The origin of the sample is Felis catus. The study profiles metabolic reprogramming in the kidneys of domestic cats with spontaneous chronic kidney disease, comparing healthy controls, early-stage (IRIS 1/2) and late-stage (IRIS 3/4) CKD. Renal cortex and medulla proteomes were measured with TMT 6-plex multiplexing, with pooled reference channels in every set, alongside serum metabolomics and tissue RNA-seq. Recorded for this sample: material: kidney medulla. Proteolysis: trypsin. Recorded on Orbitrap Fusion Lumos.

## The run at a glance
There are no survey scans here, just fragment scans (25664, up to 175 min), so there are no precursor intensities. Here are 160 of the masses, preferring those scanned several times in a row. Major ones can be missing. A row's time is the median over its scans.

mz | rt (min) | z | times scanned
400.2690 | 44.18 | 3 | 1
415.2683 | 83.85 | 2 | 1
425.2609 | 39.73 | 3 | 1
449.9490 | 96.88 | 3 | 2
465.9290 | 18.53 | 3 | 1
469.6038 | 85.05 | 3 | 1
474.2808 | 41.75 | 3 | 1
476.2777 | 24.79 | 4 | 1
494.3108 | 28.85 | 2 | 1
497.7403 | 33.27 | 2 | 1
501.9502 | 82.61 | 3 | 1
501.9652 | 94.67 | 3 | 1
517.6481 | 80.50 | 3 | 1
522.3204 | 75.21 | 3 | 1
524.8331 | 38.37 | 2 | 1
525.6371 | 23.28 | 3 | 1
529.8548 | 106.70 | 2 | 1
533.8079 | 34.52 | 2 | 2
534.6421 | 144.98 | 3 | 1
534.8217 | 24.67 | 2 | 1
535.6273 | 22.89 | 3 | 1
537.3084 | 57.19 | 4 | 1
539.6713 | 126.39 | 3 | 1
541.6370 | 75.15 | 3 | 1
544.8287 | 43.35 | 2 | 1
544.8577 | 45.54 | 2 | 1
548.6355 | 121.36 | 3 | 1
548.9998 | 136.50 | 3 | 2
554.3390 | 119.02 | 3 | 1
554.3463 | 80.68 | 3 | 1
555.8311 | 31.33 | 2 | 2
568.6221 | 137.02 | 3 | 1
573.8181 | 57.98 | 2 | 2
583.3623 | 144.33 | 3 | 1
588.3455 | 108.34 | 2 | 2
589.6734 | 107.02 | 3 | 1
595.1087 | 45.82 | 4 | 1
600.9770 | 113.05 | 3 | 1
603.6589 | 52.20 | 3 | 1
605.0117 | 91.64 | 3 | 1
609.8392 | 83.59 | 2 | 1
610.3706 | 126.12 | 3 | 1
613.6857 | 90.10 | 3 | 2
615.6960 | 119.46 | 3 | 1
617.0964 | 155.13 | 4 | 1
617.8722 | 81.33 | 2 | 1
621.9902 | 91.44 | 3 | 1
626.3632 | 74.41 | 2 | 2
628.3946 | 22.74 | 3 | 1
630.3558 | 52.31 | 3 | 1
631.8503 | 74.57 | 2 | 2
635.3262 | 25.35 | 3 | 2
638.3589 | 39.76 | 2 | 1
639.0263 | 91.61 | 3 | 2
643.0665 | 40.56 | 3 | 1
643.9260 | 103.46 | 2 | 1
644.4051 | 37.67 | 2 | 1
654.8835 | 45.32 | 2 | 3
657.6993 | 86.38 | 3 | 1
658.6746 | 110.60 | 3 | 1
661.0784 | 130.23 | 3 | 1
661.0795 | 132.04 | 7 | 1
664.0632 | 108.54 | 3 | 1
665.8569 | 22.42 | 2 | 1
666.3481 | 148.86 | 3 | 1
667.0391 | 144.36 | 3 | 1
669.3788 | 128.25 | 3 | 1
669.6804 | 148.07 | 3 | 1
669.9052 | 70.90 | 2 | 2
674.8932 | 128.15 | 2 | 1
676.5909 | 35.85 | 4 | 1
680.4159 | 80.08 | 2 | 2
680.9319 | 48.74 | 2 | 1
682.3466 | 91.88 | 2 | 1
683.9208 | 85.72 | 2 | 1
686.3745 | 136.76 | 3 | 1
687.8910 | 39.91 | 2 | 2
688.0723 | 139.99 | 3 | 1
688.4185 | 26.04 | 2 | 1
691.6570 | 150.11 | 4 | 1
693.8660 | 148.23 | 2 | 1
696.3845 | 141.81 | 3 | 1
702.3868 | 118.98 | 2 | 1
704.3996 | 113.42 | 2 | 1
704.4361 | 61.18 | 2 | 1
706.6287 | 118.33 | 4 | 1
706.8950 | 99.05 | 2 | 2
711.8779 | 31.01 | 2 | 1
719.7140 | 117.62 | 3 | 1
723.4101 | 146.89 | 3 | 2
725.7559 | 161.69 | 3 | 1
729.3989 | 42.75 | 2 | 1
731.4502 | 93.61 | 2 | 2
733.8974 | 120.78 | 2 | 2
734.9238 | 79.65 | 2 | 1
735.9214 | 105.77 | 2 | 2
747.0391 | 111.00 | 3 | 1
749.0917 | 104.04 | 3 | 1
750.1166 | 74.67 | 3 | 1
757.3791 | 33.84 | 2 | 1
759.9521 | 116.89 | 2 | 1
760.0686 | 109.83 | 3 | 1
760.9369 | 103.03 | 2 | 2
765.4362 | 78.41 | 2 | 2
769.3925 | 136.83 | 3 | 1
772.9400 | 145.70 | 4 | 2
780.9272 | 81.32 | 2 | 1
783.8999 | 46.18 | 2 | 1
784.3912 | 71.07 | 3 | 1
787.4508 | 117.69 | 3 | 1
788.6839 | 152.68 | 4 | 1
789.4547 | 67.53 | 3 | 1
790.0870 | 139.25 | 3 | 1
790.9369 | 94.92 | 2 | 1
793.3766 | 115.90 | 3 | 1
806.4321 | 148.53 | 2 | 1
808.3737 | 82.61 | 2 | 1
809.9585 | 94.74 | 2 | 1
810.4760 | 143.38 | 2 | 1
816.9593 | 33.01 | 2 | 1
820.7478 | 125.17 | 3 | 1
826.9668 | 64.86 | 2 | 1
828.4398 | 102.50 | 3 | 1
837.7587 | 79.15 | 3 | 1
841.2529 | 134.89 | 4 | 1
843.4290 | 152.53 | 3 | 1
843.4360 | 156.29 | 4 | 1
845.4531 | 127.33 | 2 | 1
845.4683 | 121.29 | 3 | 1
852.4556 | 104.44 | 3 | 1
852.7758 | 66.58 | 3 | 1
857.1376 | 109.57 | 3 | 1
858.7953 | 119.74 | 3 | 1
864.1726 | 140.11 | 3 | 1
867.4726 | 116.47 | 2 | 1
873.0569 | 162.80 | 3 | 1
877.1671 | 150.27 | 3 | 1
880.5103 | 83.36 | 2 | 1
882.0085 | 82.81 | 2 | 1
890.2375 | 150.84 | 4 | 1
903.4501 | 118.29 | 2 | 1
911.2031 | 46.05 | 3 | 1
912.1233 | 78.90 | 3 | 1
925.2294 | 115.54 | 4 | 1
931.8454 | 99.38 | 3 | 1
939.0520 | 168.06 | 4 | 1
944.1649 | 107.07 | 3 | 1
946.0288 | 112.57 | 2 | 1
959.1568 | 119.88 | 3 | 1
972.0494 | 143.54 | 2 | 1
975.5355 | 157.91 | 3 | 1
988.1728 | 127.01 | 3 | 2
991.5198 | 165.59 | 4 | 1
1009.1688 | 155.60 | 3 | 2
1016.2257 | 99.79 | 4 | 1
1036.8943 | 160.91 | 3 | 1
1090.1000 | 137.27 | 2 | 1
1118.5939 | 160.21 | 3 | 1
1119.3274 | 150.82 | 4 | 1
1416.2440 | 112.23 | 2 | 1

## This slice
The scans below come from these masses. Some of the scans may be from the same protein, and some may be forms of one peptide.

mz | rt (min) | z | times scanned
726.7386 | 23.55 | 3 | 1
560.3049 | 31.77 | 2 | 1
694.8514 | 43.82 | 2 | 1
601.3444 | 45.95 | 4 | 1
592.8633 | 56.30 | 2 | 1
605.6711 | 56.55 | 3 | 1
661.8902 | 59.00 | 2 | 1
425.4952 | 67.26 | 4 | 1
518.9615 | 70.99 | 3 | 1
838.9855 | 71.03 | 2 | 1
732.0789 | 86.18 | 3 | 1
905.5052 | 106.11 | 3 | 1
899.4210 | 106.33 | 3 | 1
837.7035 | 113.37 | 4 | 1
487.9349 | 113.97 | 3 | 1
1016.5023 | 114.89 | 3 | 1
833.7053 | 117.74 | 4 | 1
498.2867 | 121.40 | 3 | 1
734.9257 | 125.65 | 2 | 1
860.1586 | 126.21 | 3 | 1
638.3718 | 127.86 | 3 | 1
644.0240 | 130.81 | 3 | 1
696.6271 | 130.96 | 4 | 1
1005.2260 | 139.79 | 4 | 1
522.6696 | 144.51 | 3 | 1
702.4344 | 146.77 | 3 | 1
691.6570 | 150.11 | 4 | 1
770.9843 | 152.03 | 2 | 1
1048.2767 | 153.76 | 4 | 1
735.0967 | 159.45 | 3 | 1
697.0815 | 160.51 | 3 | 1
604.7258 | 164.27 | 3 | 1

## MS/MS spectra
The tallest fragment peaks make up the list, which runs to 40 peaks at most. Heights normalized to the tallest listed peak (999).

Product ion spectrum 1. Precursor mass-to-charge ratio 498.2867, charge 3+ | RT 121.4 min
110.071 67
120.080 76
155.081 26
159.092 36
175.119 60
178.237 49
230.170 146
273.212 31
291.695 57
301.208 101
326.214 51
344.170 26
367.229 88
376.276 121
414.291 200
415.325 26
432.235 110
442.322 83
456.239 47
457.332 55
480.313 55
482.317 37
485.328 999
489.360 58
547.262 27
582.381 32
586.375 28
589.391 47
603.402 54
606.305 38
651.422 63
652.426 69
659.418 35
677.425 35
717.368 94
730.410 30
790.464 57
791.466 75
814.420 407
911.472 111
Leading candidate: (+229.16)-ALAPPPGLDAWR
Match confidence: 0.99
Other possibilities: nothing close
Peak assignments:
110.071 67 none
120.080 76 none
155.081 26 int PG
159.092 36 W immonium
175.119 60 y1
178.237 49 none
230.170 146 intact tag
273.212 31 a1
291.695 57 none
301.208 101 b1
326.214 51 none
344.170 26 y2-NH3
367.229 88 none
376.276 121 none
414.291 200 b2
415.325 26 none
432.235 110 y3
442.322 83 none
456.239 47 y8²⁺
457.332 55 a3
480.313 55 none
482.317 37 none
485.328 999 b3
489.360 58 none
547.262 27 y4
582.381 32 b4
586.375 28 none
589.391 47 none
603.402 54 none
606.305 38 none
651.422 63 none
652.426 69 none
659.418 35 none
677.425 35 none
717.368 94 y6
730.410 30 none
790.464 57 none
791.466 75 none
814.420 407 y7
911.472 111 y8

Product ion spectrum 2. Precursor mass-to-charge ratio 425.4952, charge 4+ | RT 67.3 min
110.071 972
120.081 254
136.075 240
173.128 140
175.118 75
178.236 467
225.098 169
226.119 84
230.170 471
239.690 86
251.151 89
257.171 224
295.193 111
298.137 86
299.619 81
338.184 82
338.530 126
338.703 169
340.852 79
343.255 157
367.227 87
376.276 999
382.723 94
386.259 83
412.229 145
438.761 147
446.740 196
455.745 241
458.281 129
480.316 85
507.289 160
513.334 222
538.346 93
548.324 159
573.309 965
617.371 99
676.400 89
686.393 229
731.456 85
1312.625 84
Leading candidate: (+229.16)-LDDLHSLYHK(+229.16)
Match confidence: 0.99
Other possibilities: nothing close
Peak assignments:
110.071 972 H immonium
120.081 254 none
136.075 240 Y immonium
173.128 140 none
175.118 75 none
178.236 467 none
225.098 169 int HS
226.119 84 none
230.170 471 intact tag
239.690 86 none
251.151 89 int LH
257.171 224 y2²⁺
295.193 111 none
298.137 86 none
299.619 81 none
338.184 82 int LHS
338.530 126 y6³⁺
338.703 169 y3²⁺
340.852 79 none
343.255 157 b1
367.227 87 none
376.276 999 y1
382.723 94 none
386.259 83 none
412.229 145 b5²⁺
438.761 147 y5²⁺
446.740 196 b6-H2O²⁺
455.745 241 b6²⁺
458.281 129 b2
480.316 85 none
507.289 160 y6²⁺
513.334 222 y2
538.346 93 none
548.324 159 none
573.309 965 b3
617.371 99 none
676.400 89 y3
686.393 229 b4
731.456 85 none
1312.625 84 none

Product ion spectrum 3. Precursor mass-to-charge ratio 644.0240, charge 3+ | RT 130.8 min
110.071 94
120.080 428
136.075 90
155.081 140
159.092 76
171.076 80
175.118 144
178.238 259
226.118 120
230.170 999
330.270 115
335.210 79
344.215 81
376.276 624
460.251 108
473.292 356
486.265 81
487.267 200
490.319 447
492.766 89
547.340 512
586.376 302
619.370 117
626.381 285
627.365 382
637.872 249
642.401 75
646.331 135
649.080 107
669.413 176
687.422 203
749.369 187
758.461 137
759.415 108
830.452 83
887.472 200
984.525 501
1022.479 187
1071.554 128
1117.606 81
Leading candidate: (+229.16)-AATITATSPGALWGLDR
Match confidence: 0.99
Other possibilities: nothing close
Peak assignments:
110.071 94 none
120.080 428 none
136.075 90 none
155.081 140 none
159.092 76 W immonium
171.076 80 none
175.118 144 y1
178.238 259 none
226.118 120 int PGA
230.170 999 intact tag
330.270 115 none
335.210 79 none
344.215 81 none
376.276 624 none
460.251 108 y4
473.292 356 b3
486.265 81 none
487.267 200 none
490.319 447 none
492.766 89 y9²⁺
547.340 512 none
586.376 302 b4
619.370 117 none
626.381 285 none
627.365 382 none
637.872 249 none
642.401 75 none
646.331 135 y5
649.080 107 none
669.413 176 b5-H2O
687.422 203 b5
749.369 187 none
758.461 137 b6
759.415 108 y6
830.452 83 y7
887.472 200 y8
984.525 501 y9
1022.479 187 none
1071.554 128 y10
1117.606 81 none

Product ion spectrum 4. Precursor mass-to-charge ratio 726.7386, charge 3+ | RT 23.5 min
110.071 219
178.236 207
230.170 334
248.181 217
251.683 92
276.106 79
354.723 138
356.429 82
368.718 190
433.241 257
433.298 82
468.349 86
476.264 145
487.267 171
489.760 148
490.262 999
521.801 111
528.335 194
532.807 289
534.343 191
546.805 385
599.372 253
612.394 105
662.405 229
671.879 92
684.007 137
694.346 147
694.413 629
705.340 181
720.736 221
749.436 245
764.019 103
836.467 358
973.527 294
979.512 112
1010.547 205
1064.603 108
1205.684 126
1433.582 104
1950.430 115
Leading candidate: (+229.16)-VAQAHENIIHSSGATGK(+229.16)
Match confidence: 0.99
Other possibilities: nothing close
Peak assignments:
110.071 219 H immonium
178.236 207 none
230.170 334 intact tag
248.181 217 none
251.683 92 none
276.106 79 none
354.723 138 none
356.429 82 none
368.718 190 b5²⁺
433.241 257 b6²⁺
433.298 82 y2
468.349 86 none
476.264 145 none
487.267 171 y8²⁺
489.760 148 none
490.262 999 b7²⁺
521.801 111 none
528.335 194 b3
532.807 289 none
534.343 191 y3
546.805 385 b8²⁺
599.372 253 b4
612.394 105 none
662.405 229 y5
671.879 92 b10²⁺
684.007 137 none
694.346 147 none
694.413 629 none
705.340 181 none
720.736 221 precursor-H2O³⁺
749.436 245 y6
764.019 103 none
836.467 358 y7
973.527 294 y8
979.512 112 b7
1010.547 205 none
1064.603 108 none
1205.684 126 b9
1433.582 104 none
1950.430 115 none

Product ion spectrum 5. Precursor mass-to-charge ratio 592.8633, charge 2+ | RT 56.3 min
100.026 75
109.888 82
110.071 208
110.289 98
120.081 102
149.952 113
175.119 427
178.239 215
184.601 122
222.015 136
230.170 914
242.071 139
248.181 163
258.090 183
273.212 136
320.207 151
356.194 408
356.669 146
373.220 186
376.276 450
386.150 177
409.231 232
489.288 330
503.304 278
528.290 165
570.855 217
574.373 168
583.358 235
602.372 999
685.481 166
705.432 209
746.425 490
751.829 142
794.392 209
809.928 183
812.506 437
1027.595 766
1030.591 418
Leading candidate: (+229.16)-SATLPLPTR
Match confidence: 0.98
Other possibilities: nothing close
Peak assignments:
100.026 75 none
109.888 82 none
110.071 208 none
110.289 98 none
120.081 102 none
149.952 113 none
175.119 427 y1
178.239 215 none
184.601 122 none
222.015 136 none
230.170 914 intact tag
242.071 139 none
248.181 163 none
258.090 183 none
273.212 136 none
320.207 151 none
356.194 408 y3-NH3
356.669 146 none
373.220 186 y3
376.276 450 none
386.150 177 none
409.231 232 none
489.288 330 b3
503.304 278 none
528.290 165 none
570.855 217 none
574.373 168 a4
583.358 235 y5
602.372 999 b4
685.481 166 none
705.432 209 none
746.425 490 none
751.829 142 none
794.392 209 none
809.928 183 none
812.506 437 b6
1027.595 766 none
1030.591 418 none

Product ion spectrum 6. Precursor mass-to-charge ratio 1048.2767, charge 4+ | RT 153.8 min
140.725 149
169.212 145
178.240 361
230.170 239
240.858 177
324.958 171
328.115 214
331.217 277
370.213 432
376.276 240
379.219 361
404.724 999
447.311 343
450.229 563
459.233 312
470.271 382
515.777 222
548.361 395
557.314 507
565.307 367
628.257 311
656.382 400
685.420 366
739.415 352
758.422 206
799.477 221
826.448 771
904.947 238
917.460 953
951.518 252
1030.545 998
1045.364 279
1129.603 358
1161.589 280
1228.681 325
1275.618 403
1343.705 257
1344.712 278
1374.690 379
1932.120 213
Leading candidate: (+229.16)-TPEVTC(+57.02)LVVDLGPDDSNVQITWFVDNTEMHTAK(+229.16)
Match confidence: 0.90
Other possibilities: nothing close
Peak assignments:
140.725 149 none
169.212 145 none
178.240 361 none
230.170 239 intact tag
240.858 177 none
324.958 171 none
328.115 214 int PDD
331.217 277 b1
370.213 432 none
376.276 240 y1
379.219 361 none
404.724 999 none
447.311 343 y2
450.229 563 none
459.233 312 none
470.271 382 none
515.777 222 none
548.361 395 y3
557.314 507 b3
565.307 367 none
628.257 311 int PDDSNV
656.382 400 b4
685.420 366 y4
739.415 352 b5-H2O
758.422 206 none
799.477 221 none
826.448 771 none
904.947 238 y13²⁺
917.460 953 b6
951.518 252 none
1030.545 998 b7
1045.364 279 none
1129.603 358 b8
1161.589 280 none
1228.681 325 b9
1275.618 403 y9
1343.705 257 b10
1344.712 278 b10 13C
1374.690 379 y10
1932.120 213 none

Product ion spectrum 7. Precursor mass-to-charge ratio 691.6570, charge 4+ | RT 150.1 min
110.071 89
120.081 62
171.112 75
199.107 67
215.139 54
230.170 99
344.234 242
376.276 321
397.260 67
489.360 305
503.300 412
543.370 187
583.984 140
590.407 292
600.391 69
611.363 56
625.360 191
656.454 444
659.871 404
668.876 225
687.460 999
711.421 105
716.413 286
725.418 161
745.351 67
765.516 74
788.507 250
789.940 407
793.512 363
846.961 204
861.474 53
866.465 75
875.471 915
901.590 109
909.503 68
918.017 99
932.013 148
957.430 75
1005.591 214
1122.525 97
Leading candidate: (+229.16)-SILLHPDPFSIENGLLTPTLK(+229.16)
Match confidence: 0.99
Other possibilities: nothing close
Peak assignments:
110.071 89 H immonium
120.081 62 F immonium
171.112 75 int GL
199.107 67 int TP
215.139 54 int LT
230.170 99 intact tag
344.234 242 y4²⁺
376.276 321 y1
397.260 67 b5²⁺
489.360 305 y2
503.300 412 b7²⁺
543.370 187 b3
583.984 140 none
590.407 292 y3
600.391 69 none
611.363 56 none
625.360 191 b9²⁺
656.454 444 b4
659.871 404 b10-H2O²⁺
668.876 225 b10²⁺
687.460 999 y4
711.421 105 none
716.413 286 b11-H2O²⁺
725.418 161 b11²⁺
745.351 67 none
765.516 74 a5
788.507 250 y5
789.940 407 b12²⁺
793.512 363 b5
846.961 204 b13²⁺
861.474 53 none
866.465 75 b14-H2O²⁺
875.471 915 b14²⁺
901.590 109 y6
909.503 68 none
918.017 99 none
932.013 148 b15²⁺
957.430 75 none
1005.591 214 b7
1122.525 97 none

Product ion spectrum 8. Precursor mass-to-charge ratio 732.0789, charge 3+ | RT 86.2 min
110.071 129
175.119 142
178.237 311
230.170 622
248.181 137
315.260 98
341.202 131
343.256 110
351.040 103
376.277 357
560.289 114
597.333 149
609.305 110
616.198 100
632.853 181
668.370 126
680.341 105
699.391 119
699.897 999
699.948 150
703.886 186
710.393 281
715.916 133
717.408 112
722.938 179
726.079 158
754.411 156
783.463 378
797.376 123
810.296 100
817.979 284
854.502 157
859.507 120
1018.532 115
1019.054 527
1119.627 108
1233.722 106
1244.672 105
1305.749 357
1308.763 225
Leading candidate: (+229.16)-SQDK(+229.16)EFAAATIQTIGR
Match confidence: 0.90
Other possibilities: nothing close
Peak assignments:
110.071 129 none
175.119 142 y1
178.237 311 none
230.170 622 intact tag
248.181 137 none
315.260 98 none
341.202 131 none
343.256 110 none
351.040 103 none
376.277 357 none
560.289 114 b3
597.333 149 b6²⁺
609.305 110 none
616.198 100 none
632.853 181 b7²⁺
668.370 126 b8²⁺
680.341 105 none
699.391 119 none
699.897 999 none
699.948 150 none
703.886 186 b9²⁺
710.393 281 none
715.916 133 none
717.408 112 none
722.938 179 none
726.079 158 precursor-H2O³⁺
754.411 156 b10²⁺
783.463 378 none
797.376 123 none
810.296 100 none
817.979 284 y13²⁺
854.502 157 none
859.507 120 y8
1018.532 115 none
1019.054 527 none
1119.627 108 none
1233.722 106 none
1244.672 105 none
1305.749 357 none
1308.763 225 none

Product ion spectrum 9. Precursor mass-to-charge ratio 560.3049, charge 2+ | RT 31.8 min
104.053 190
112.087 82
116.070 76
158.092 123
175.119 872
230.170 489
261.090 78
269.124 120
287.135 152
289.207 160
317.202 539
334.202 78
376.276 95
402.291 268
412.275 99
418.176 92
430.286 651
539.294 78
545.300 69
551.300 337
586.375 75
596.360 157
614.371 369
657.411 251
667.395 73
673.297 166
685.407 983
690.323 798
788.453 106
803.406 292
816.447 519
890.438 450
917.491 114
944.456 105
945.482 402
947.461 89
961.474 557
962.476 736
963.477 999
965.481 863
Leading candidate: (+229.16)-SLPSAMER
Match confidence: 0.99
Other possibilities: nothing close
Peak assignments:
104.053 190 M immonium
112.087 82 R-NH3 immonium
116.070 76 none
158.092 123 y1-NH3
175.119 872 y1
230.170 489 intact tag
261.090 78 int ME
269.124 120 none
287.135 152 y2-NH3
289.207 160 a1
317.202 539 b1
334.202 78 none
376.276 95 none
402.291 268 a2
412.275 99 b2-H2O
418.176 92 y3-NH3
430.286 651 b2
539.294 78 none
545.300 69 none
551.300 337 precursor-H2O²⁺
586.375 75 a4
596.360 157 b4-H2O
614.371 369 b4
657.411 251 a5
667.395 73 b5-H2O
673.297 166 y6-NH3
685.407 983 b5
690.323 798 y6
788.453 106 a6
803.406 292 y7
816.447 519 b6
890.438 450 none
917.491 114 a7
944.456 105 none
945.482 402 b7
947.461 89 none
961.474 557 none
962.476 736 none
963.477 999 none
965.481 863 none

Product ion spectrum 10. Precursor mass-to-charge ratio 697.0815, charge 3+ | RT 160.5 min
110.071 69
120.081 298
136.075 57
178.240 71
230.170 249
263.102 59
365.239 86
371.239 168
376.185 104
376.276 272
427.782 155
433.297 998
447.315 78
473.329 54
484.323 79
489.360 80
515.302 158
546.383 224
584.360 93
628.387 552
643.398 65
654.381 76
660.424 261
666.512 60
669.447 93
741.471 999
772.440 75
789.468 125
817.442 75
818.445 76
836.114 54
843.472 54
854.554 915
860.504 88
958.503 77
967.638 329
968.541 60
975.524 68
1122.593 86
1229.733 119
Leading candidate: (+229.16)-GVEILLLFDAENLGK(+229.16)
Match confidence: 0.99
Other possibilities: nothing close
Peak assignments:
110.071 69 none
120.081 298 F immonium
136.075 57 none
178.240 71 none
230.170 249 intact tag
263.102 59 int FD
365.239 86 none
371.239 168 none
376.185 104 int LFD
376.276 272 y1
427.782 155 none
433.297 998 y2
447.315 78 none
473.329 54 none
484.323 79 none
489.360 80 none
515.302 158 b3
546.383 224 y3
584.360 93 none
628.387 552 b4
643.398 65 y4-NH3
654.381 76 none
660.424 261 y4
666.512 60 none
669.447 93 none
741.471 999 b5
772.440 75 y5-NH3
789.468 125 y5
817.442 75 none
818.445 76 none
836.114 54 none
843.472 54 y6-NH3
854.554 915 b6
860.504 88 y6
958.503 77 y7-NH3
967.638 329 b7
968.541 60 none
975.524 68 y7
1122.593 86 y8
1229.733 119 b9

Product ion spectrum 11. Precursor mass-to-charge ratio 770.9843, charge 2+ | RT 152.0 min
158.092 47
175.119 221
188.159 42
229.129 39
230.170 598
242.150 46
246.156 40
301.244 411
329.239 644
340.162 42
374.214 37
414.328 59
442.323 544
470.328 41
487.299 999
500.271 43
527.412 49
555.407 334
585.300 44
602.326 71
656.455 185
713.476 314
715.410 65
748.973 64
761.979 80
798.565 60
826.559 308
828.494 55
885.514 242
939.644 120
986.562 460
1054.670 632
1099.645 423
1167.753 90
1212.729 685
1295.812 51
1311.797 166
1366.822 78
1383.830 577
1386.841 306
Leading candidate: (+229.16)-VLLTGLLDLQAR
Match confidence: 0.99
Other possibilities: nothing close
Peak assignments:
158.092 47 y1-NH3
175.119 221 y1
188.159 42 none
229.129 39 y2-NH3
230.170 598 intact tag
242.150 46 int LQ
246.156 40 y2
301.244 411 a1
329.239 644 b1
340.162 42 none
374.214 37 y3
414.328 59 a2
442.323 544 b2
470.328 41 none
487.299 999 y4
500.271 43 none
527.412 49 a3
555.407 334 b3
585.300 44 y5-NH3
602.326 71 y5
656.455 185 b4
713.476 314 b5
715.410 65 y6
748.973 64 none
761.979 80 precursor-H2O²⁺
798.565 60 a6
826.559 308 b6
828.494 55 y7
885.514 242 y8
939.644 120 b7
986.562 460 y9
1054.670 632 b8
1099.645 423 y10
1167.753 90 b9
1212.729 685 y11
1295.812 51 b10
1311.797 166 none
1366.822 78 none
1383.830 577 none
1386.841 306 none

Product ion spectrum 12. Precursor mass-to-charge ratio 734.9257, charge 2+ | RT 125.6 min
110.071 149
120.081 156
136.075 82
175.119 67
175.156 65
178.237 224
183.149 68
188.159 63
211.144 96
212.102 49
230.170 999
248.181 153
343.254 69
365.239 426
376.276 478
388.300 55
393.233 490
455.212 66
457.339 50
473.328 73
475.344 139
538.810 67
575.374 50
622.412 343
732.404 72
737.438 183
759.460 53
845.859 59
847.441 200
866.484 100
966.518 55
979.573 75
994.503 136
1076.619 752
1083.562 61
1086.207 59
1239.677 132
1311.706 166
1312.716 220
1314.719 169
Leading candidate: (+229.16)-YPLEDFVK(+229.16)
Match confidence: 0.99
Other possibilities: nothing close
Peak assignments:
110.071 149 none
120.081 156 F immonium
136.075 82 Y immonium
175.119 67 none
175.156 65 none
178.237 224 none
183.149 68 int PL-CO
188.159 63 none
211.144 96 int PL
212.102 49 none
230.170 999 intact tag
248.181 153 none
343.254 69 none
365.239 426 a1
376.276 478 y1
388.300 55 none
393.233 490 b1
455.212 66 int PLED
457.339 50 none
473.328 73 none
475.344 139 y2
538.810 67 y7²⁺
575.374 50 a3
622.412 343 y3
732.404 72 b4
737.438 183 y4
759.460 53 none
845.859 59 none
847.441 200 b5
866.484 100 y5
966.518 55 a6
979.573 75 y6
994.503 136 b6
1076.619 752 y7
1083.562 61 none
1086.207 59 none
1239.677 132 none
1311.706 166 none
1312.716 220 none
1314.719 169 none

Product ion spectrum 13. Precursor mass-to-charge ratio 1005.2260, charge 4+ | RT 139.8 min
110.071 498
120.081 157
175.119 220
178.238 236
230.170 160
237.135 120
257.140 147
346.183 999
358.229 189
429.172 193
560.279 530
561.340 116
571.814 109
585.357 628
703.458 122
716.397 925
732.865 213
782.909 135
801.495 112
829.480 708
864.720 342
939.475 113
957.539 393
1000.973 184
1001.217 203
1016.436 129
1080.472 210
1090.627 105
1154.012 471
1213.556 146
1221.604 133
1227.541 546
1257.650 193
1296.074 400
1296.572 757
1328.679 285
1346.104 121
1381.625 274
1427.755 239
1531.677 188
Leading candidate: (+229.16)-QLNMIQNADAVHFFC(+57.02)NYEESRGNYLVDVDGNR
Match confidence: 0.99
Other possibilities: nothing close
Peak assignments:
110.071 498 H immonium
120.081 157 F immonium
175.119 220 y1
178.238 236 none
230.170 160 intact tag
237.135 120 int VH
257.140 147 none
346.183 999 y3
358.229 189 b1
429.172 193 int QNAD
560.279 530 y5
561.340 116 none
571.814 109 none
585.357 628 b3
703.458 122 none
716.397 925 b4
732.865 213 y13²⁺
782.909 135 b12²⁺
801.495 112 none
829.480 708 b5
864.720 342 none
939.475 113 none
957.539 393 b6
1000.973 184 precursor-NH3⁴⁺
1001.217 203 precursor-NH3⁴⁺ 13C
1016.436 129 none
1080.472 210 y18²⁺
1090.627 105 none
1154.012 471 y19²⁺
1213.556 146 none
1221.604 133 none
1227.541 546 y20²⁺
1257.650 193 b9
1296.074 400 y21²⁺
1296.572 757 y21²⁺ 13C
1328.679 285 b10
1346.104 121 none
1381.625 274 none
1427.755 239 b11
1531.677 188 none

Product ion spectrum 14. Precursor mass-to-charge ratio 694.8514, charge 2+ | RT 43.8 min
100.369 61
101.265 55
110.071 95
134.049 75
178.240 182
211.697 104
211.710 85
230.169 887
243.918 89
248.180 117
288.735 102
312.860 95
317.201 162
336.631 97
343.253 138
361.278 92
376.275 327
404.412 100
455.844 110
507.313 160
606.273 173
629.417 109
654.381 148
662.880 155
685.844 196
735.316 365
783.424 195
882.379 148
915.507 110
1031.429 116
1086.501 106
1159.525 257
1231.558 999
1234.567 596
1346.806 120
Leading candidate: (+229.16)-SC(+57.02)EEFMK(+229.16)
Match confidence: 0.99
Other possibilities: nothing close
Peak assignments:
100.369 61 none
101.265 55 none
110.071 95 none
134.049 75 none
178.240 182 none
211.697 104 none
211.710 85 none
230.169 887 intact tag
243.918 89 none
248.180 117 none
288.735 102 none
312.860 95 none
317.201 162 b1
336.631 97 none
343.253 138 none
361.278 92 none
376.275 327 y1
404.412 100 none
455.844 110 none
507.313 160 y2
606.273 173 b3
629.417 109 none
654.381 148 y3
662.880 155 none
685.844 196 precursor-H2O²⁺
735.316 365 b4
783.424 195 y4
882.379 148 b5
915.507 110 none
1031.429 116 none
1086.501 106 none
1159.525 257 none
1231.558 999 none
1234.567 596 none
1346.806 120 none

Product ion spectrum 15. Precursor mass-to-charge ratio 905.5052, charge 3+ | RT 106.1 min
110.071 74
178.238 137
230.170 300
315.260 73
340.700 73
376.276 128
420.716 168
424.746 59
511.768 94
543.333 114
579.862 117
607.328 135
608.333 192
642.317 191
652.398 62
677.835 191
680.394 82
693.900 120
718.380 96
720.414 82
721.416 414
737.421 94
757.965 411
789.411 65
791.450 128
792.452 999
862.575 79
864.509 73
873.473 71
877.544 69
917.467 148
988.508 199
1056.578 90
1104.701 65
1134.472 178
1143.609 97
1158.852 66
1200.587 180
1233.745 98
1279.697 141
Leading candidate: (+229.16)-LC(+57.02)ASGAGAAPDPAIEEIK(+229.16)EK(+229.16)
Match confidence: 0.90
Other possibilities: nothing close
Peak assignments:
110.071 74 none
178.238 137 none
230.170 300 intact tag
315.260 73 a1
340.700 73 none
376.276 128 y1
420.716 168 none
424.746 59 none
511.768 94 none
543.333 114 none
579.862 117 none
607.328 135 none
608.333 192 none
642.317 191 none
652.398 62 none
677.835 191 none
680.394 82 none
693.900 120 none
718.380 96 b5
720.414 82 none
721.416 414 none
737.421 94 none
757.965 411 y9²⁺
789.411 65 b6
791.450 128 none
792.452 999 none
862.575 79 y3
864.509 73 none
873.473 71 none
877.544 69 none
917.467 148 b8
988.508 199 b9
1056.578 90 none
1104.701 65 y5
1134.472 178 none
1143.609 97 none
1158.852 66 none
1200.587 180 b11
1233.745 98 y6
1279.697 141 none

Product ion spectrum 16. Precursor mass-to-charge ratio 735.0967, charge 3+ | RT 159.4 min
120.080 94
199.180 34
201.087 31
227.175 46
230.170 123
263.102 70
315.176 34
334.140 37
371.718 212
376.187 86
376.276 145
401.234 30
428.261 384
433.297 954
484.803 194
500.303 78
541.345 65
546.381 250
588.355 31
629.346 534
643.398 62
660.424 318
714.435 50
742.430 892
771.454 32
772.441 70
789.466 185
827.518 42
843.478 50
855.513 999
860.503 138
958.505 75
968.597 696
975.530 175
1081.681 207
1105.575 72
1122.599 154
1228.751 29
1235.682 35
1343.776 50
Against scan 10, the neutral mass is about 114.05 Da heavier. Recurring here: scan 10's y1, y2, y3, y4, y5, y6, y7 and y8. Moved by the same mass: that scan's b3 to 629.346 (b4 here), b4 to 742.430 (b5 here), b5 to 855.513 (b6 here), b6 to 968.597 (b7 here), b7 to 1081.681 (b8 here).
Leading candidate: (+229.16)-NGVEILLLFDAENLGK(+229.16)
Match confidence: 0.99
Other possibilities: nothing close
Peak assignments:
120.080 94 F immonium
199.180 34 int IL-CO
201.087 31 int AE
227.175 46 int IL
230.170 123 intact tag
263.102 70 int FD
315.176 34 none
334.140 37 int FDA
371.718 212 none
376.187 86 int LFD
376.276 145 y1
401.234 30 b2
428.261 384 none
433.297 954 y2
484.803 194 none
500.303 78 b3
541.345 65 none
546.381 250 y3
588.355 31 none
629.346 534 b4
643.398 62 y4-NH3
660.424 318 y4
714.435 50 a5
742.430 892 b5
771.454 32 y5-H2O
772.441 70 y5-NH3
789.466 185 y5
827.518 42 a6
843.478 50 y6-NH3
855.513 999 b6
860.503 138 y6
958.505 75 y7-NH3
968.597 696 b7
975.530 175 y7
1081.681 207 b8
1105.575 72 y8-NH3
1122.599 154 y8
1228.751 29 b9
1235.682 35 y9
1343.776 50 b10

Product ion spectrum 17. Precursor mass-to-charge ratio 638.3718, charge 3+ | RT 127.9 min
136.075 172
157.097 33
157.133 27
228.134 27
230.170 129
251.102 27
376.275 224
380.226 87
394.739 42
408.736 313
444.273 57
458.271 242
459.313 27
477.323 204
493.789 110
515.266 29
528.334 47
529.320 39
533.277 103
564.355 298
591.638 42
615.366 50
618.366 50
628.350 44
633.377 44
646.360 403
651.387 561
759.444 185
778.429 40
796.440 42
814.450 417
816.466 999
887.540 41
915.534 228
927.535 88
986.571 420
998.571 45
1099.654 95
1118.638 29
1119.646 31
Leading candidate: (+229.16)-ESSIIGVALYSSTK(+229.16)
Match confidence: 0.99
Other possibilities: nothing close
Peak assignments:
136.075 172 Y immonium
157.097 33 int GV
157.133 27 none
228.134 27 int GVA
230.170 129 intact tag
251.102 27 int YS
376.275 224 y1
380.226 87 none
394.739 42 none
408.736 313 none
444.273 57 none
458.271 242 none
459.313 27 y2-H2O
477.323 204 y2
493.789 110 none
515.266 29 b3-H2O
528.334 47 none
529.320 39 none
533.277 103 b3
564.355 298 y3
591.638 42 none
615.366 50 none
618.366 50 a4
628.350 44 b4-H2O
633.377 44 y4-H2O
646.360 403 b4
651.387 561 y4
759.444 185 b5
778.429 40 none
796.440 42 y5-H2O
814.450 417 y5
816.466 999 b6
887.540 41 a7
915.534 228 b7
927.535 88 y6
986.571 420 b8
998.571 45 y7
1099.654 95 b9
1118.638 29 none
1119.646 31 none

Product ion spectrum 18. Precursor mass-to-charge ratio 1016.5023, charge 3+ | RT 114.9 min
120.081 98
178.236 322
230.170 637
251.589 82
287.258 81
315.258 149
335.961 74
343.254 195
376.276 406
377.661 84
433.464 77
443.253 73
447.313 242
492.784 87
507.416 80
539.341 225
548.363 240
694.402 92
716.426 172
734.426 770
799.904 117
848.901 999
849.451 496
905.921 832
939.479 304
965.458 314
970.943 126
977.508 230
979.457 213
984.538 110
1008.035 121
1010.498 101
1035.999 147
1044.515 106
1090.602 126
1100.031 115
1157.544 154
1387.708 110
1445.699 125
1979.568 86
Leading candidate: (+229.16)-ISFRPGNQEC(+57.02)YDNFLQN(+0.98)GETAK(+229.16)
Match confidence: 0.90
Other possibilities: nothing close
Peak assignments:
120.081 98 F immonium
178.236 322 none
230.170 637 intact tag
251.589 82 none
287.258 81 none
315.258 149 a1
335.961 74 none
343.254 195 b1
376.276 406 y1
377.661 84 none
433.464 77 none
443.253 73 none
447.313 242 y2
492.784 87 none
507.416 80 none
539.341 225 none
548.363 240 y3
694.402 92 none
716.426 172 b4-NH3
734.426 770 y5
799.904 117 none
848.901 999 b12²⁺
849.451 496 y6
905.921 832 b13²⁺
939.479 304 none
965.458 314 none
970.943 126 b14-NH3²⁺
977.508 230 y7
979.457 213 b14²⁺
984.538 110 b7-NH3
1008.035 121 none
1010.498 101 precursor-H2O³⁺
1035.999 147 b15²⁺
1044.515 106 none
1090.602 126 y8
1100.031 115 b16²⁺
1157.544 154 b17²⁺
1387.708 110 none
1445.699 125 none
1979.568 86 none

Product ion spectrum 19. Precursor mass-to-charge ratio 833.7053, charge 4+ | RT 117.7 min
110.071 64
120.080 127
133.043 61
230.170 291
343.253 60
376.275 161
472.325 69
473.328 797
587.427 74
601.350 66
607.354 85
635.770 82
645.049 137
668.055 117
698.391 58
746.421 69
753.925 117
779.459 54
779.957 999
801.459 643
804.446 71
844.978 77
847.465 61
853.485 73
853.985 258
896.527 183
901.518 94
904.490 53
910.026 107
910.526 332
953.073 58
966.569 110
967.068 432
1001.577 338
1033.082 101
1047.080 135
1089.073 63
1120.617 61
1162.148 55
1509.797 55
Leading candidate: (+229.16)-K(+229.16)PMPPRPEDLSIIC(+57.02)FTSGTTGDPK(+229.16)
Match confidence: 0.99
Other possibilities: nothing close
Peak assignments:
110.071 64 none
120.080 127 F immonium
133.043 61 C(cam) immonium
230.170 291 intact tag
343.253 60 none
376.275 161 y1
472.325 69 none
473.328 797 y2
587.427 74 b1
601.350 66 none
607.354 85 b12³⁺
635.770 82 none
645.049 137 b13³⁺
668.055 117 none
698.391 58 b14³⁺
746.421 69 y5
753.925 117 b9²⁺
779.459 54 none
779.957 999 none
801.459 643 b10-H2O²⁺
804.446 71 none
844.978 77 b11-H2O²⁺
847.465 61 y6
853.485 73 none
853.985 258 b11²⁺
896.527 183 none
901.518 94 b12-H2O²⁺
904.490 53 y7
910.026 107 none
910.526 332 b12²⁺
953.073 58 none
966.569 110 none
967.068 432 b13²⁺
1001.577 338 none
1033.082 101 none
1047.080 135 b14²⁺
1089.073 63 none
1120.617 61 b15²⁺
1162.148 55 none
1509.797 55 none

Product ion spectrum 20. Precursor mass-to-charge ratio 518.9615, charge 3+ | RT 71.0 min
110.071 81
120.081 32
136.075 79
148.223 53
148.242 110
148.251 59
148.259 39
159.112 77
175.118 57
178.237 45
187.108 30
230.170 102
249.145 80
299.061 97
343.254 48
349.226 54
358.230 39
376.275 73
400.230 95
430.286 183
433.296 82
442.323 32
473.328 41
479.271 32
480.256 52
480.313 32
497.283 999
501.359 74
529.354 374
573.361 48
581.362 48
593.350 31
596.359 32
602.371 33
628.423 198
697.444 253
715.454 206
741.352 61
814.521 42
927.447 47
Leading candidate: (+229.16)-LSVVSVEDPPQR
Match confidence: 0.99
Other possibilities: nothing close
Peak assignments:
110.071 81 none
120.081 32 none
136.075 79 none
148.223 53 none
148.242 110 none
148.251 59 none
148.259 39 none
159.112 77 int SV-CO
175.118 57 y1
178.237 45 none
187.108 30 int SV
230.170 102 intact tag
249.145 80 y4²⁺
299.061 97 none
343.254 48 b1
349.226 54 none
358.230 39 none
376.275 73 none
400.230 95 y3
430.286 183 b2
433.296 82 none
442.323 32 none
473.328 41 none
479.271 32 y4-H2O
480.256 52 y4-NH3
480.313 32 none
497.283 999 y4
501.359 74 a3
529.354 374 b3
573.361 48 none
581.362 48 none
593.350 31 none
596.359 32 none
602.371 33 none
628.423 198 b4
697.444 253 b5-H2O
715.454 206 b5
741.352 61 y6
814.521 42 b6
927.447 47 y8

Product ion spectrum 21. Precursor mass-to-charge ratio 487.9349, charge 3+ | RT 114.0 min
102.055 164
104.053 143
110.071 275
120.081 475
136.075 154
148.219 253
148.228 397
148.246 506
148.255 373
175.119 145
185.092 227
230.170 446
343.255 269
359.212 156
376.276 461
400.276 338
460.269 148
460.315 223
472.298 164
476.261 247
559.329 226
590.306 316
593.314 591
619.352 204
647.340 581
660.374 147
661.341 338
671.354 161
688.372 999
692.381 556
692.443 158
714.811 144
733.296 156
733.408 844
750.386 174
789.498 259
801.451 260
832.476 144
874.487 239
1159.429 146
Leading candidate: (+229.16)-LESELANFGPR
Match confidence: 0.99
Other possibilities: nothing close
Peak assignments:
102.055 164 E immonium
104.053 143 none
110.071 275 none
120.081 475 F immonium
136.075 154 none
148.219 253 none
148.228 397 none
148.246 506 none
148.255 373 none
175.119 145 y1
185.092 227 none
230.170 446 intact tag
343.255 269 b1
359.212 156 none
376.276 461 none
400.276 338 none
460.269 148 none
460.315 223 none
472.298 164 b2
476.261 247 y4
559.329 226 b3
590.306 316 y5
593.314 591 none
619.352 204 none
647.340 581 none
660.374 147 a4
661.341 338 y6
671.354 161 none
688.372 999 b4
692.381 556 none
692.443 158 none
714.811 144 none
733.296 156 none
733.408 844 none
750.386 174 none
789.498 259 none
801.451 260 b5
832.476 144 none
874.487 239 none
1159.429 146 none

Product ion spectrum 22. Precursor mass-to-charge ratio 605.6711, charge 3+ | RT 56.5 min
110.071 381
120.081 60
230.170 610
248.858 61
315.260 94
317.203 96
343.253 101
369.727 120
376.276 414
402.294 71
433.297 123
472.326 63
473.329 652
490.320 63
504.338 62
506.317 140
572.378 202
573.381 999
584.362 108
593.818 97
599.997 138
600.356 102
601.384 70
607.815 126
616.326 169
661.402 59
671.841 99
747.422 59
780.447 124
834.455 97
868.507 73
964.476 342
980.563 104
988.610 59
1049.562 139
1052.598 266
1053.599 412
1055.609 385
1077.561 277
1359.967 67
Leading candidate: (+229.16)-IQEFC(+57.02)GLHQPK(+229.16)
Match confidence: 0.99
Other possibilities: nothing close
Peak assignments:
110.071 381 H immonium
120.081 60 F immonium
230.170 610 intact tag
248.858 61 none
315.260 94 a1
317.203 96 none
343.253 101 b1
369.727 120 y4²⁺
376.276 414 y1
402.294 71 none
433.297 123 none
472.326 63 none
473.329 652 y2
490.320 63 none
504.338 62 none
506.317 140 none
572.378 202 none
573.381 999 none
584.362 108 y3-NH3
593.818 97 none
599.997 138 precursor-NH3³⁺
600.356 102 b3
601.384 70 y3
607.815 126 b8²⁺
616.326 169 none
661.402 59 none
671.841 99 b9²⁺
747.422 59 b4
780.447 124 none
834.455 97 none
868.507 73 none
964.476 342 b6
980.563 104 none
988.610 59 none
1049.562 139 a7
1052.598 266 none
1053.599 412 none
1055.609 385 none
1077.561 277 b7
1359.967 67 none

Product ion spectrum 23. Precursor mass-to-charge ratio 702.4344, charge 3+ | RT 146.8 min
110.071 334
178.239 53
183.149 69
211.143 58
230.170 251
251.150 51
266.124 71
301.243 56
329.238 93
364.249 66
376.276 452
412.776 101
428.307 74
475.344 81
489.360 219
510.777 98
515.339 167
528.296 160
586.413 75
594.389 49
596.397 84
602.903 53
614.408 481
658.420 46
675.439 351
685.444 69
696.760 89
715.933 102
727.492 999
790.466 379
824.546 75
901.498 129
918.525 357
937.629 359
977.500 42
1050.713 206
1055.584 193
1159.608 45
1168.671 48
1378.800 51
Leading candidate: (+229.16)-VVSVLPILHQDWLK(+229.16)
Match confidence: 0.99
Other possibilities: nothing close
Peak assignments:
110.071 334 H immonium
178.239 53 none
183.149 69 int LP-CO
211.143 58 int LP
230.170 251 intact tag
251.150 51 int LH
266.124 71 int HQ
301.243 56 a1
329.238 93 b1
364.249 66 none
376.276 452 y1
412.776 101 none
428.307 74 b2
475.344 81 none
489.360 219 y2
510.777 98 none
515.339 167 b3
528.296 160 y6²⁺
586.413 75 a4
594.389 49 b9²⁺
596.397 84 b4-H2O
602.903 53 none
614.408 481 b4
658.420 46 b10²⁺
675.439 351 y3
685.444 69 none
696.760 89 precursor-NH3³⁺
715.933 102 b11²⁺
727.492 999 b5
790.466 379 y4
824.546 75 b6
901.498 129 y5-NH3
918.525 357 y5
937.629 359 b7
977.500 42 none
1050.713 206 b8
1055.584 193 y6
1159.608 45 none
1168.671 48 y7
1378.800 51 y9

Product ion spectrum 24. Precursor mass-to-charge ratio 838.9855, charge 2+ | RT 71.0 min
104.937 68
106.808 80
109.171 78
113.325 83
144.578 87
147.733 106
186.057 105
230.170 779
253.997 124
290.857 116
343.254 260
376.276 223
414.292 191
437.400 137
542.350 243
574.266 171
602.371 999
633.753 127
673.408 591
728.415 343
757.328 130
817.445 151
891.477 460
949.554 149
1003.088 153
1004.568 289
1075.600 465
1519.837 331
Leading candidate: (+229.16)-LAQGEYIAPEK(+229.16)
Match confidence: 0.99
Other possibilities: nothing close
Peak assignments:
104.937 68 none
106.808 80 none
109.171 78 none
113.325 83 none
144.578 87 none
147.733 106 none
186.057 105 none
230.170 779 intact tag
253.997 124 none
290.857 116 none
343.254 260 b1
376.276 223 y1
414.292 191 b2
437.400 137 none
542.350 243 b3
574.266 171 none
602.371 999 y3
633.753 127 none
673.408 591 y4
728.415 343 b5
757.328 130 none
817.445 151 none
891.477 460 b6
949.554 149 y6
1003.088 153 none
1004.568 289 b7
1075.600 465 b8
1519.837 331 none

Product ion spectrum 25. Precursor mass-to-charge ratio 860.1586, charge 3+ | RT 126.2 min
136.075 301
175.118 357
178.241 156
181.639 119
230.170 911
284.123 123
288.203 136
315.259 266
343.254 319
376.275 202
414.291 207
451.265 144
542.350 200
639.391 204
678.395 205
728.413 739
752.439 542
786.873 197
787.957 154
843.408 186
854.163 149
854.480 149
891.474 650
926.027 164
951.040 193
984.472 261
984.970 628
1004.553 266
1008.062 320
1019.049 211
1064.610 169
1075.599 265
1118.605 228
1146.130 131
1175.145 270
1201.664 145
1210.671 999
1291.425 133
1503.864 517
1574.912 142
Relative to scan 24, the neutral mass is about 901.50 Da heavier. Shared peaks include that scan's b1, b2, b3, b5, b6, b7 and b8. Moved by the same mass: scan 24's y3 to 1503.864 (y10 here), y4 to 1574.912 (y11 here).
Leading candidate: (+229.16)-LAQGEYIAPEK(+229.16)IENIYIR
Match confidence: 0.99
Other possibilities: nothing close
Peak assignments:
136.075 301 Y immonium
175.118 357 y1
178.241 156 none
181.639 119 none
230.170 911 intact tag
284.123 123 none
288.203 136 y2
315.259 266 a1
343.254 319 b1
376.275 202 none
414.291 207 b2
451.265 144 y3
542.350 200 b3
639.391 204 y8²⁺
678.395 205 y5
728.413 739 b5
752.439 542 y10²⁺
786.873 197 none
787.957 154 y11²⁺
843.408 186 none
854.163 149 precursor-H2O³⁺
854.480 149 precursor-NH3³⁺
891.474 650 b6
926.027 164 y13²⁺
951.040 193 b13²⁺
984.472 261 none
984.970 628 none
1004.553 266 b7
1008.062 320 b14²⁺
1019.049 211 none
1064.610 169 b15²⁺
1075.599 265 b8
1118.605 228 y17²⁺
1146.130 131 b16²⁺
1175.145 270 none
1201.664 145 none
1210.671 999 none
1291.425 133 none
1503.864 517 y10
1574.912 142 y11

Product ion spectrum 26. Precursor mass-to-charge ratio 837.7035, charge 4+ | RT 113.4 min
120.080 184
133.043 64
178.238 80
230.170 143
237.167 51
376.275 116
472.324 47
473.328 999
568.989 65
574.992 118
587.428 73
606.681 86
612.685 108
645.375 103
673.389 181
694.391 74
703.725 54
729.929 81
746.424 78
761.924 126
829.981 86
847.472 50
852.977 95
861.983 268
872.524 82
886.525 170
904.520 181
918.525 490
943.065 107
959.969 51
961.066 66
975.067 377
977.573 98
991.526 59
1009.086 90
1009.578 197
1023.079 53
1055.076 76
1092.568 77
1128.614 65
Relative to scan 19, this peptide measures about 15.99 Da heavier. Shared peaks include scan 19's b1, y1, y2, y5 and y6. Shifted by that mass, divided by the ion's charge: scan 19's b9²⁺ to 761.924, b11²⁺ to 861.983, b12²⁺ to 918.525, b12³⁺ to 612.685, b13²⁺ to 975.067.
Leading candidate: (+229.16)-K(+229.16)PM(+15.99)PPRPEDLSIIC(+57.02)FTSGTTGDPK(+229.16)
Match confidence: 0.99
Other possibilities: nothing close
Peak assignments:
120.080 184 F immonium
133.043 64 C(cam) immonium
178.238 80 none
230.170 143 intact tag
237.167 51 y2²⁺
376.275 116 y1
472.324 47 none
473.328 999 y2
568.989 65 none
574.992 118 b11³⁺
587.428 73 b1
606.681 86 none
612.685 108 b12³⁺
645.375 103 y4
673.389 181 none
694.391 74 none
703.725 54 b14³⁺
729.929 81 none
746.424 78 y5
761.924 126 b9²⁺
829.981 86 none
847.472 50 y6
852.977 95 b11-H2O²⁺
861.983 268 b11²⁺
872.524 82 none
886.525 170 none
904.520 181 none
918.525 490 b12²⁺
943.065 107 none
959.969 51 none
961.066 66 none
975.067 377 b13²⁺
977.573 98 none
991.526 59 y8
1009.086 90 none
1009.578 197 none
1023.079 53 none
1055.076 76 b14²⁺
1092.568 77 y9
1128.614 65 b15²⁺

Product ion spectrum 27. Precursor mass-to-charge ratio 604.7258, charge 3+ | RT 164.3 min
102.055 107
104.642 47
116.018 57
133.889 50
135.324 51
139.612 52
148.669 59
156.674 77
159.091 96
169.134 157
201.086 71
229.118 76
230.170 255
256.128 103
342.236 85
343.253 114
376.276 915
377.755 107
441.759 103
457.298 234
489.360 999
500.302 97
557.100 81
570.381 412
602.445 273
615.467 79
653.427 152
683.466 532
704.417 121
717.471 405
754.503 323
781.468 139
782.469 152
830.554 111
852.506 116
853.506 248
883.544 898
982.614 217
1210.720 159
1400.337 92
Leading candidate: (+229.16)-NLLLAEVIN(+0.98)IIK(+229.16)
Match confidence: 0.98
Other possibilities: nothing close
Peak assignments:
102.055 107 E immonium
104.642 47 none
116.018 57 none
133.889 50 none
135.324 51 none
139.612 52 none
148.669 59 none
156.674 77 none
159.091 96 none
169.134 157 none
201.086 71 int AE
229.118 76 int EV
230.170 255 intact tag
256.128 103 none
342.236 85 none
343.253 114 none
376.276 915 y1
377.755 107 none
441.759 103 none
457.298 234 b2
489.360 999 y2
500.302 97 none
557.100 81 none
570.381 412 b3
602.445 273 y3
615.467 79 none
653.427 152 none
683.466 532 b4
704.417 121 none
717.471 405 y4
754.503 323 b5
781.468 139 none
782.469 152 none
830.554 111 y5
852.506 116 none
853.506 248 none
883.544 898 b6
982.614 217 b7
1210.720 159 b9
1400.337 92 none

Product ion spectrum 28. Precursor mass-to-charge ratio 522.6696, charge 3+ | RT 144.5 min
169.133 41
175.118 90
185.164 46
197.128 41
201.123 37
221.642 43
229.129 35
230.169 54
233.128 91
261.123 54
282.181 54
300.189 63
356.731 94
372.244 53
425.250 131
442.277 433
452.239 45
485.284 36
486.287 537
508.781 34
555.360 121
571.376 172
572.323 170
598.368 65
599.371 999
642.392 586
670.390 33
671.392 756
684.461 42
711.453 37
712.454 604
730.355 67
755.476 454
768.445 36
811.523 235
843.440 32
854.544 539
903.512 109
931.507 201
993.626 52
Leading candidate: (+229.16)-AANLIVLSLPVAR
Match confidence: 0.99
Other possibilities: nothing close
Peak assignments:
169.133 41 int PV-CO
175.118 90 y1
185.164 46 none
197.128 41 int PV
201.123 37 int LS
221.642 43 y4²⁺
229.129 35 y2-NH3
230.169 54 intact tag
233.128 91 none
261.123 54 none
282.181 54 int VLS-H2O
300.189 63 int VLS
356.731 94 none
372.244 53 b2
425.250 131 y4-NH3
442.277 433 y4
452.239 45 none
485.284 36 none
486.287 537 b3
508.781 34 none
555.360 121 y5
571.376 172 a4
572.323 170 none
598.368 65 none
599.371 999 b4
642.392 586 y6
670.390 33 none
671.392 756 none
684.461 42 a5
711.453 37 none
712.454 604 b5
730.355 67 none
755.476 454 y7
768.445 36 none
811.523 235 b6
843.440 32 none
854.544 539 y8
903.512 109 none
931.507 201 none
993.626 52 b8-H2O

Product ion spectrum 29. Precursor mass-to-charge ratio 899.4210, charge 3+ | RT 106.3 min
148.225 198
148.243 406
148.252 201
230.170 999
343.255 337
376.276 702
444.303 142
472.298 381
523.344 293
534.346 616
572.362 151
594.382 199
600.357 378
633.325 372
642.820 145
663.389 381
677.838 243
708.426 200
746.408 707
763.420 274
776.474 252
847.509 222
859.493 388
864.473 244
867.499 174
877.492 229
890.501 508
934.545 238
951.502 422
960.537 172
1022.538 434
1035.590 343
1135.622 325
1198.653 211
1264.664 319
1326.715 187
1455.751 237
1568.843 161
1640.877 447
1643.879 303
Leading candidate: (+229.16)-GMSQLITM(+15.99)SC(+57.02)GSC(+57.02)SNENAFK(+229.16)
Match confidence: 0.90
Other possibilities: nothing close
Peak assignments:
148.225 198 none
148.243 406 none
148.252 201 none
230.170 999 intact tag
343.255 337 none
376.276 702 y1
444.303 142 none
472.298 381 none
523.344 293 y2
534.346 616 none
572.362 151 none
594.382 199 y3
600.357 378 none
633.325 372 b4
642.820 145 none
663.389 381 none
677.838 243 none
708.426 200 y4
746.408 707 b5
763.420 274 none
776.474 252 none
847.509 222 none
859.493 388 b6
864.473 244 none
867.499 174 none
877.492 229 none
890.501 508 none
934.545 238 none
951.502 422 y6
960.537 172 b7
1022.538 434 none
1035.590 343 none
1135.622 325 none
1198.653 211 none
1264.664 319 none
1326.715 187 none
1455.751 237 none
1568.843 161 none
1640.877 447 none
1643.879 303 none
Likely co-fragmented peptide: (+229.16)-LEQYTSAIEGTK(+229.16), charge 2, m/z 899.50; its peaks: b2 472.298, y3 534.346, b3 600.357, y4 663.389, b4 763.420, y5 776.474, y6 847.509, b5 864.473, y7 934.545, b7 1022.538, y8 1035.590, b8 1135.622, y9 1198.653, b9 1264.664, y10 1326.715, y11 1455.751

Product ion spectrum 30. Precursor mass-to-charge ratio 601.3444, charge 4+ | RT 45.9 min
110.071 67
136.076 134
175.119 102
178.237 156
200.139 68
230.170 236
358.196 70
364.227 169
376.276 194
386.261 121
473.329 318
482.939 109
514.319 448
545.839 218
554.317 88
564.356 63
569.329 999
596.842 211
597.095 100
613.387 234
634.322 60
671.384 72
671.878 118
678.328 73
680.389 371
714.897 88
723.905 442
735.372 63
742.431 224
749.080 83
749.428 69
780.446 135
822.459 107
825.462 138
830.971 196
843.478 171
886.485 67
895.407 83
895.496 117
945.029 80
Leading candidate: (+229.16)-GVQVETISPGDGRTFPK(+229.16)R
Match confidence: 0.99
Other possibilities: nothing close
Peak assignments:
110.071 67 none
136.076 134 none
175.119 102 y1
178.237 156 none
200.139 68 none
230.170 236 intact tag
358.196 70 none
364.227 169 y7³⁺
376.276 194 none
386.261 121 b2
473.329 318 none
482.939 109 y11³⁺
514.319 448 b3
545.839 218 y7²⁺
554.317 88 y13³⁺
564.356 63 none
569.329 999 none
596.842 211 precursor-H2O⁴⁺
597.095 100 precursor-H2O⁴⁺ 13C
613.387 234 b4
634.322 60 none
671.384 72 y10-H2O²⁺
671.878 118 y10-NH3²⁺
678.328 73 none
680.389 371 y10²⁺
714.897 88 y11-H2O²⁺
723.905 442 y11²⁺
735.372 63 none
742.431 224 b5
749.080 83 none
749.428 69 none
780.446 135 y12²⁺
822.459 107 y13-NH3²⁺
825.462 138 b6-H2O
830.971 196 y13²⁺
843.478 171 b6
886.485 67 y14-H2O²⁺
895.407 83 none
895.496 117 y14²⁺
945.029 80 y15²⁺

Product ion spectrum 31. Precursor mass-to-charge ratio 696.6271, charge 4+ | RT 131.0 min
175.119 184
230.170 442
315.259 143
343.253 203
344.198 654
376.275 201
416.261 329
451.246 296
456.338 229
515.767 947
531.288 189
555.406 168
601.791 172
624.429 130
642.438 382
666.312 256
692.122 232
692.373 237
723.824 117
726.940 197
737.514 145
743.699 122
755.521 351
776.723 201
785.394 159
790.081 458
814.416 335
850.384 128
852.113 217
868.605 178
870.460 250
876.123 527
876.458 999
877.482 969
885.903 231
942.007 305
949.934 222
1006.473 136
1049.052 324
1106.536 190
Leading candidate: (+229.16)-ILVSLLQANRDEGDEVDRDLAGR
Match confidence: 0.99
Other possibilities: nothing close
Peak assignments:
175.119 184 y1
230.170 442 intact tag
315.259 143 a1
343.253 203 b1
344.198 654 y6²⁺
376.275 201 none
416.261 329 y4
451.246 296 y8²⁺
456.338 229 b2
515.767 947 y9²⁺
531.288 189 y5
555.406 168 b3
601.791 172 y11²⁺
624.429 130 b4-H2O
642.438 382 b4
666.312 256 y12²⁺
692.122 232 precursor-H2O⁴⁺
692.373 237 precursor-NH3⁴⁺
723.824 117 y13²⁺
726.940 197 b11²⁺
737.514 145 b5-H2O
743.699 122 y20³⁺
755.521 351 b5
776.723 201 y21³⁺
785.394 159 y7-NH3
790.081 458 b19³⁺
814.416 335 y22³⁺
850.384 128 y15-NH3²⁺
852.113 217 none
868.605 178 b6
870.460 250 b22³⁺
876.123 527 none
876.458 999 none
877.482 969 b14²⁺
885.903 231 y16-NH3²⁺
942.007 305 b15²⁺
949.934 222 y17-NH3²⁺
1006.473 136 y18-NH3²⁺
1049.052 324 b17²⁺
1106.536 190 y20-NH3²⁺

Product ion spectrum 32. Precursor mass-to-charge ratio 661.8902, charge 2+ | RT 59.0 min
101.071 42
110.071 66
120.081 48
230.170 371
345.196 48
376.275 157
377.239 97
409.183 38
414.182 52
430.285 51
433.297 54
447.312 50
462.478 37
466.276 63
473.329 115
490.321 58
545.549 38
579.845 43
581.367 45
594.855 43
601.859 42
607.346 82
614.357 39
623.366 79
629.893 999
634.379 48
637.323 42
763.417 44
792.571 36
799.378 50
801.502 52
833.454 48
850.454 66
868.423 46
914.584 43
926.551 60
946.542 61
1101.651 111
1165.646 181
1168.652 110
Leading candidate: (+229.16)-FLGSESPK(+229.16)
Match confidence: 0.99
Other possibilities: nothing close
Peak assignments:
101.071 42 none
110.071 66 none
120.081 48 F immonium
230.170 371 intact tag
345.196 48 none
376.275 157 y1
377.239 97 b1
409.183 38 none
414.182 52 none
430.285 51 none
433.297 54 none
447.312 50 none
462.478 37 none
466.276 63 none
473.329 115 y2
490.321 58 b2
545.549 38 none
579.845 43 none
581.367 45 none
594.855 43 none
601.859 42 none
607.346 82 none
614.357 39 none
623.366 79 none
629.893 999 none
634.379 48 b4
637.323 42 none
763.417 44 b5
792.571 36 none
799.378 50 none
801.502 52 none
833.454 48 y6
850.454 66 b6
868.423 46 none
914.584 43 none
926.551 60 none
946.542 61 y7
1101.651 111 none
1165.646 181 none
1168.652 110 none

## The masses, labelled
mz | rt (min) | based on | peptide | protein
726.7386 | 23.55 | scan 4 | (+229.16)-VAQAHENIIHSSGATGK(+229.16) | CRYZ
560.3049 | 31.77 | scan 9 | (+229.16)-SLPSAMER | IgG constant region (A0A291NHE9)
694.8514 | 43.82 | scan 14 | (+229.16)-SC(+57.02)EEFMK(+229.16) | CALB1
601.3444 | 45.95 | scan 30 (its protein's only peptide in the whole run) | (+229.16)-GVQVETISPGDGRTFPK(+229.16)R | FKBP prolyl isomerase 1A (A0ABI8AG05) (rests on one peptide)
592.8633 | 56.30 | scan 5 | (+229.16)-SATLPLPTR | SORBS1
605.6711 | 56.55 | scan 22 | (+229.16)-IQEFC(+57.02)GLHQPK(+229.16) | NUBP1
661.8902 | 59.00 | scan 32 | (+229.16)-FLGSESPK(+229.16) | TBRG4
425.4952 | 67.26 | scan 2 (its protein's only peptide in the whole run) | (+229.16)-LDDLHSLYHK(+229.16) | GOPC (rests on one peptide)
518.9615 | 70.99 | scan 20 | (+229.16)-LSVVSVEDPPQR | Etfb
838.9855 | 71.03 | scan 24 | (+229.16)-LAQGEYIAPEK(+229.16) | ACSL5
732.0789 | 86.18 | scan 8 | (+229.16)-SQDK(+229.16)EFAAATIQTIGR | AP3B1
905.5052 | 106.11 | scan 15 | (+229.16)-LC(+57.02)ASGAGAAPDPAIEEIK(+229.16)EK(+229.16) | NUBP1
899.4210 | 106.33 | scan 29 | (+229.16)-GMSQLITM(+15.99)SC(+57.02)GSC(+57.02)SNENAFK(+229.16) | ABAT
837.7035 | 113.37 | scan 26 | (+229.16)-K(+229.16)PM(+15.99)PPRPEDLSIIC(+57.02)FTSGTTGDPK(+229.16) | ACSL5
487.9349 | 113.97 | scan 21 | (+229.16)-LESELANFGPR | SMC1A
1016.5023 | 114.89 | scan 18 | (+229.16)-ISFRPGNQEC(+57.02)YDNFLQN(+0.98)GETAK(+229.16) | SLC12A1
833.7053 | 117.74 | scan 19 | (+229.16)-K(+229.16)PMPPRPEDLSIIC(+57.02)FTSGTTGDPK(+229.16) | ACSL5
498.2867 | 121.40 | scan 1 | (+229.16)-ALAPPPGLDAWR | NUDT19
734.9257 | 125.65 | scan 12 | (+229.16)-YPLEDFVK(+229.16) | ABAT
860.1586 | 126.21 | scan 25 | (+229.16)-LAQGEYIAPEK(+229.16)IENIYIR | ACSL5
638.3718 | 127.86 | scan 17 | (+229.16)-ESSIIGVALYSSTK(+229.16) | CRYZ
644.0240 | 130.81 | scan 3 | (+229.16)-AATITATSPGALWGLDR | PRKAR2B
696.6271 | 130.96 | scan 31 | (+229.16)-ILVSLLQANRDEGDEVDRDLAGR | ANXA13
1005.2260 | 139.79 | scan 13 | (+229.16)-QLNMIQNADAVHFFC(+57.02)NYEESRGNYLVDVDGNR | ABAT
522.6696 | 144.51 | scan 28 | (+229.16)-AANLIVLSLPVAR | SLC12A1
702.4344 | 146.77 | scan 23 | (+229.16)-VVSVLPILHQDWLK(+229.16) | IgG constant region (A0A291NHE9)
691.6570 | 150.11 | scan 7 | (+229.16)-SILLHPDPFSIENGLLTPTLK(+229.16) | ACSL5
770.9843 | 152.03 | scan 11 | (+229.16)-VLLTGLLDLQAR | ABAT
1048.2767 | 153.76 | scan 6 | (+229.16)-TPEVTC(+57.02)LVVDLGPDDSNVQITWFVDNTEMHTAK(+229.16) | IgG constant region (A0A291NHE9)
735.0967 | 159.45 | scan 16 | (+229.16)-NGVEILLLFDAENLGK(+229.16) | ACSL5
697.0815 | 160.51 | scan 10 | (+229.16)-GVEILLLFDAENLGK(+229.16) | ACSL5
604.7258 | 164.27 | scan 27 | (+229.16)-NLLLAEVIN(+0.98)IIK(+229.16) | ABAT

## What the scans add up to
- Scans 4 and 17: 2 peptides of Enoyl reductase (ER) domain-containing protein (CRYZ, A0ABI7XTE9). These scans cover residues 284-297 and 329-345 of its 351 residues.
- Scans 6, 9 and 23: 3 peptides of IgG constant region (A0A291NHE9). These scans cover residues 131-163, 177-190 and 202-209 of its 324 residues.
- Scans 7, 10, 16, 19, 24, 25 and 26: 6 peptides of Long-chain-fatty-acid--CoA ligase (ACSL5, A0ABI7W132). These scans cover residues 279-294, 299-322, 600-617 and 693-713 of its 736 residues.
- Scans 11, 12, 13, 27 and 29: 5 peptides of 4-aminobutyrate aminotransferase, mitochondrial (ABAT, A0ABI7WQ92). These scans cover residues 61-92, 154-173, 253-260, 389-400 and 414-425 of its 500 residues.
- Scans 15 and 22: 2 peptides of Cytosolic Fe-S cluster assembly factor NUBP1 (NUBP1, A0ABI7WMB9). These scans cover residues 30-49 and 303-313 of its 320 residues.
- Scans 18 and 28: 2 peptides of Solute carrier family 12 member 1 (SLC12A1, A0ABI7XXG8). These scans cover residues 60-81 and 1082-1094 of its 1132 residues.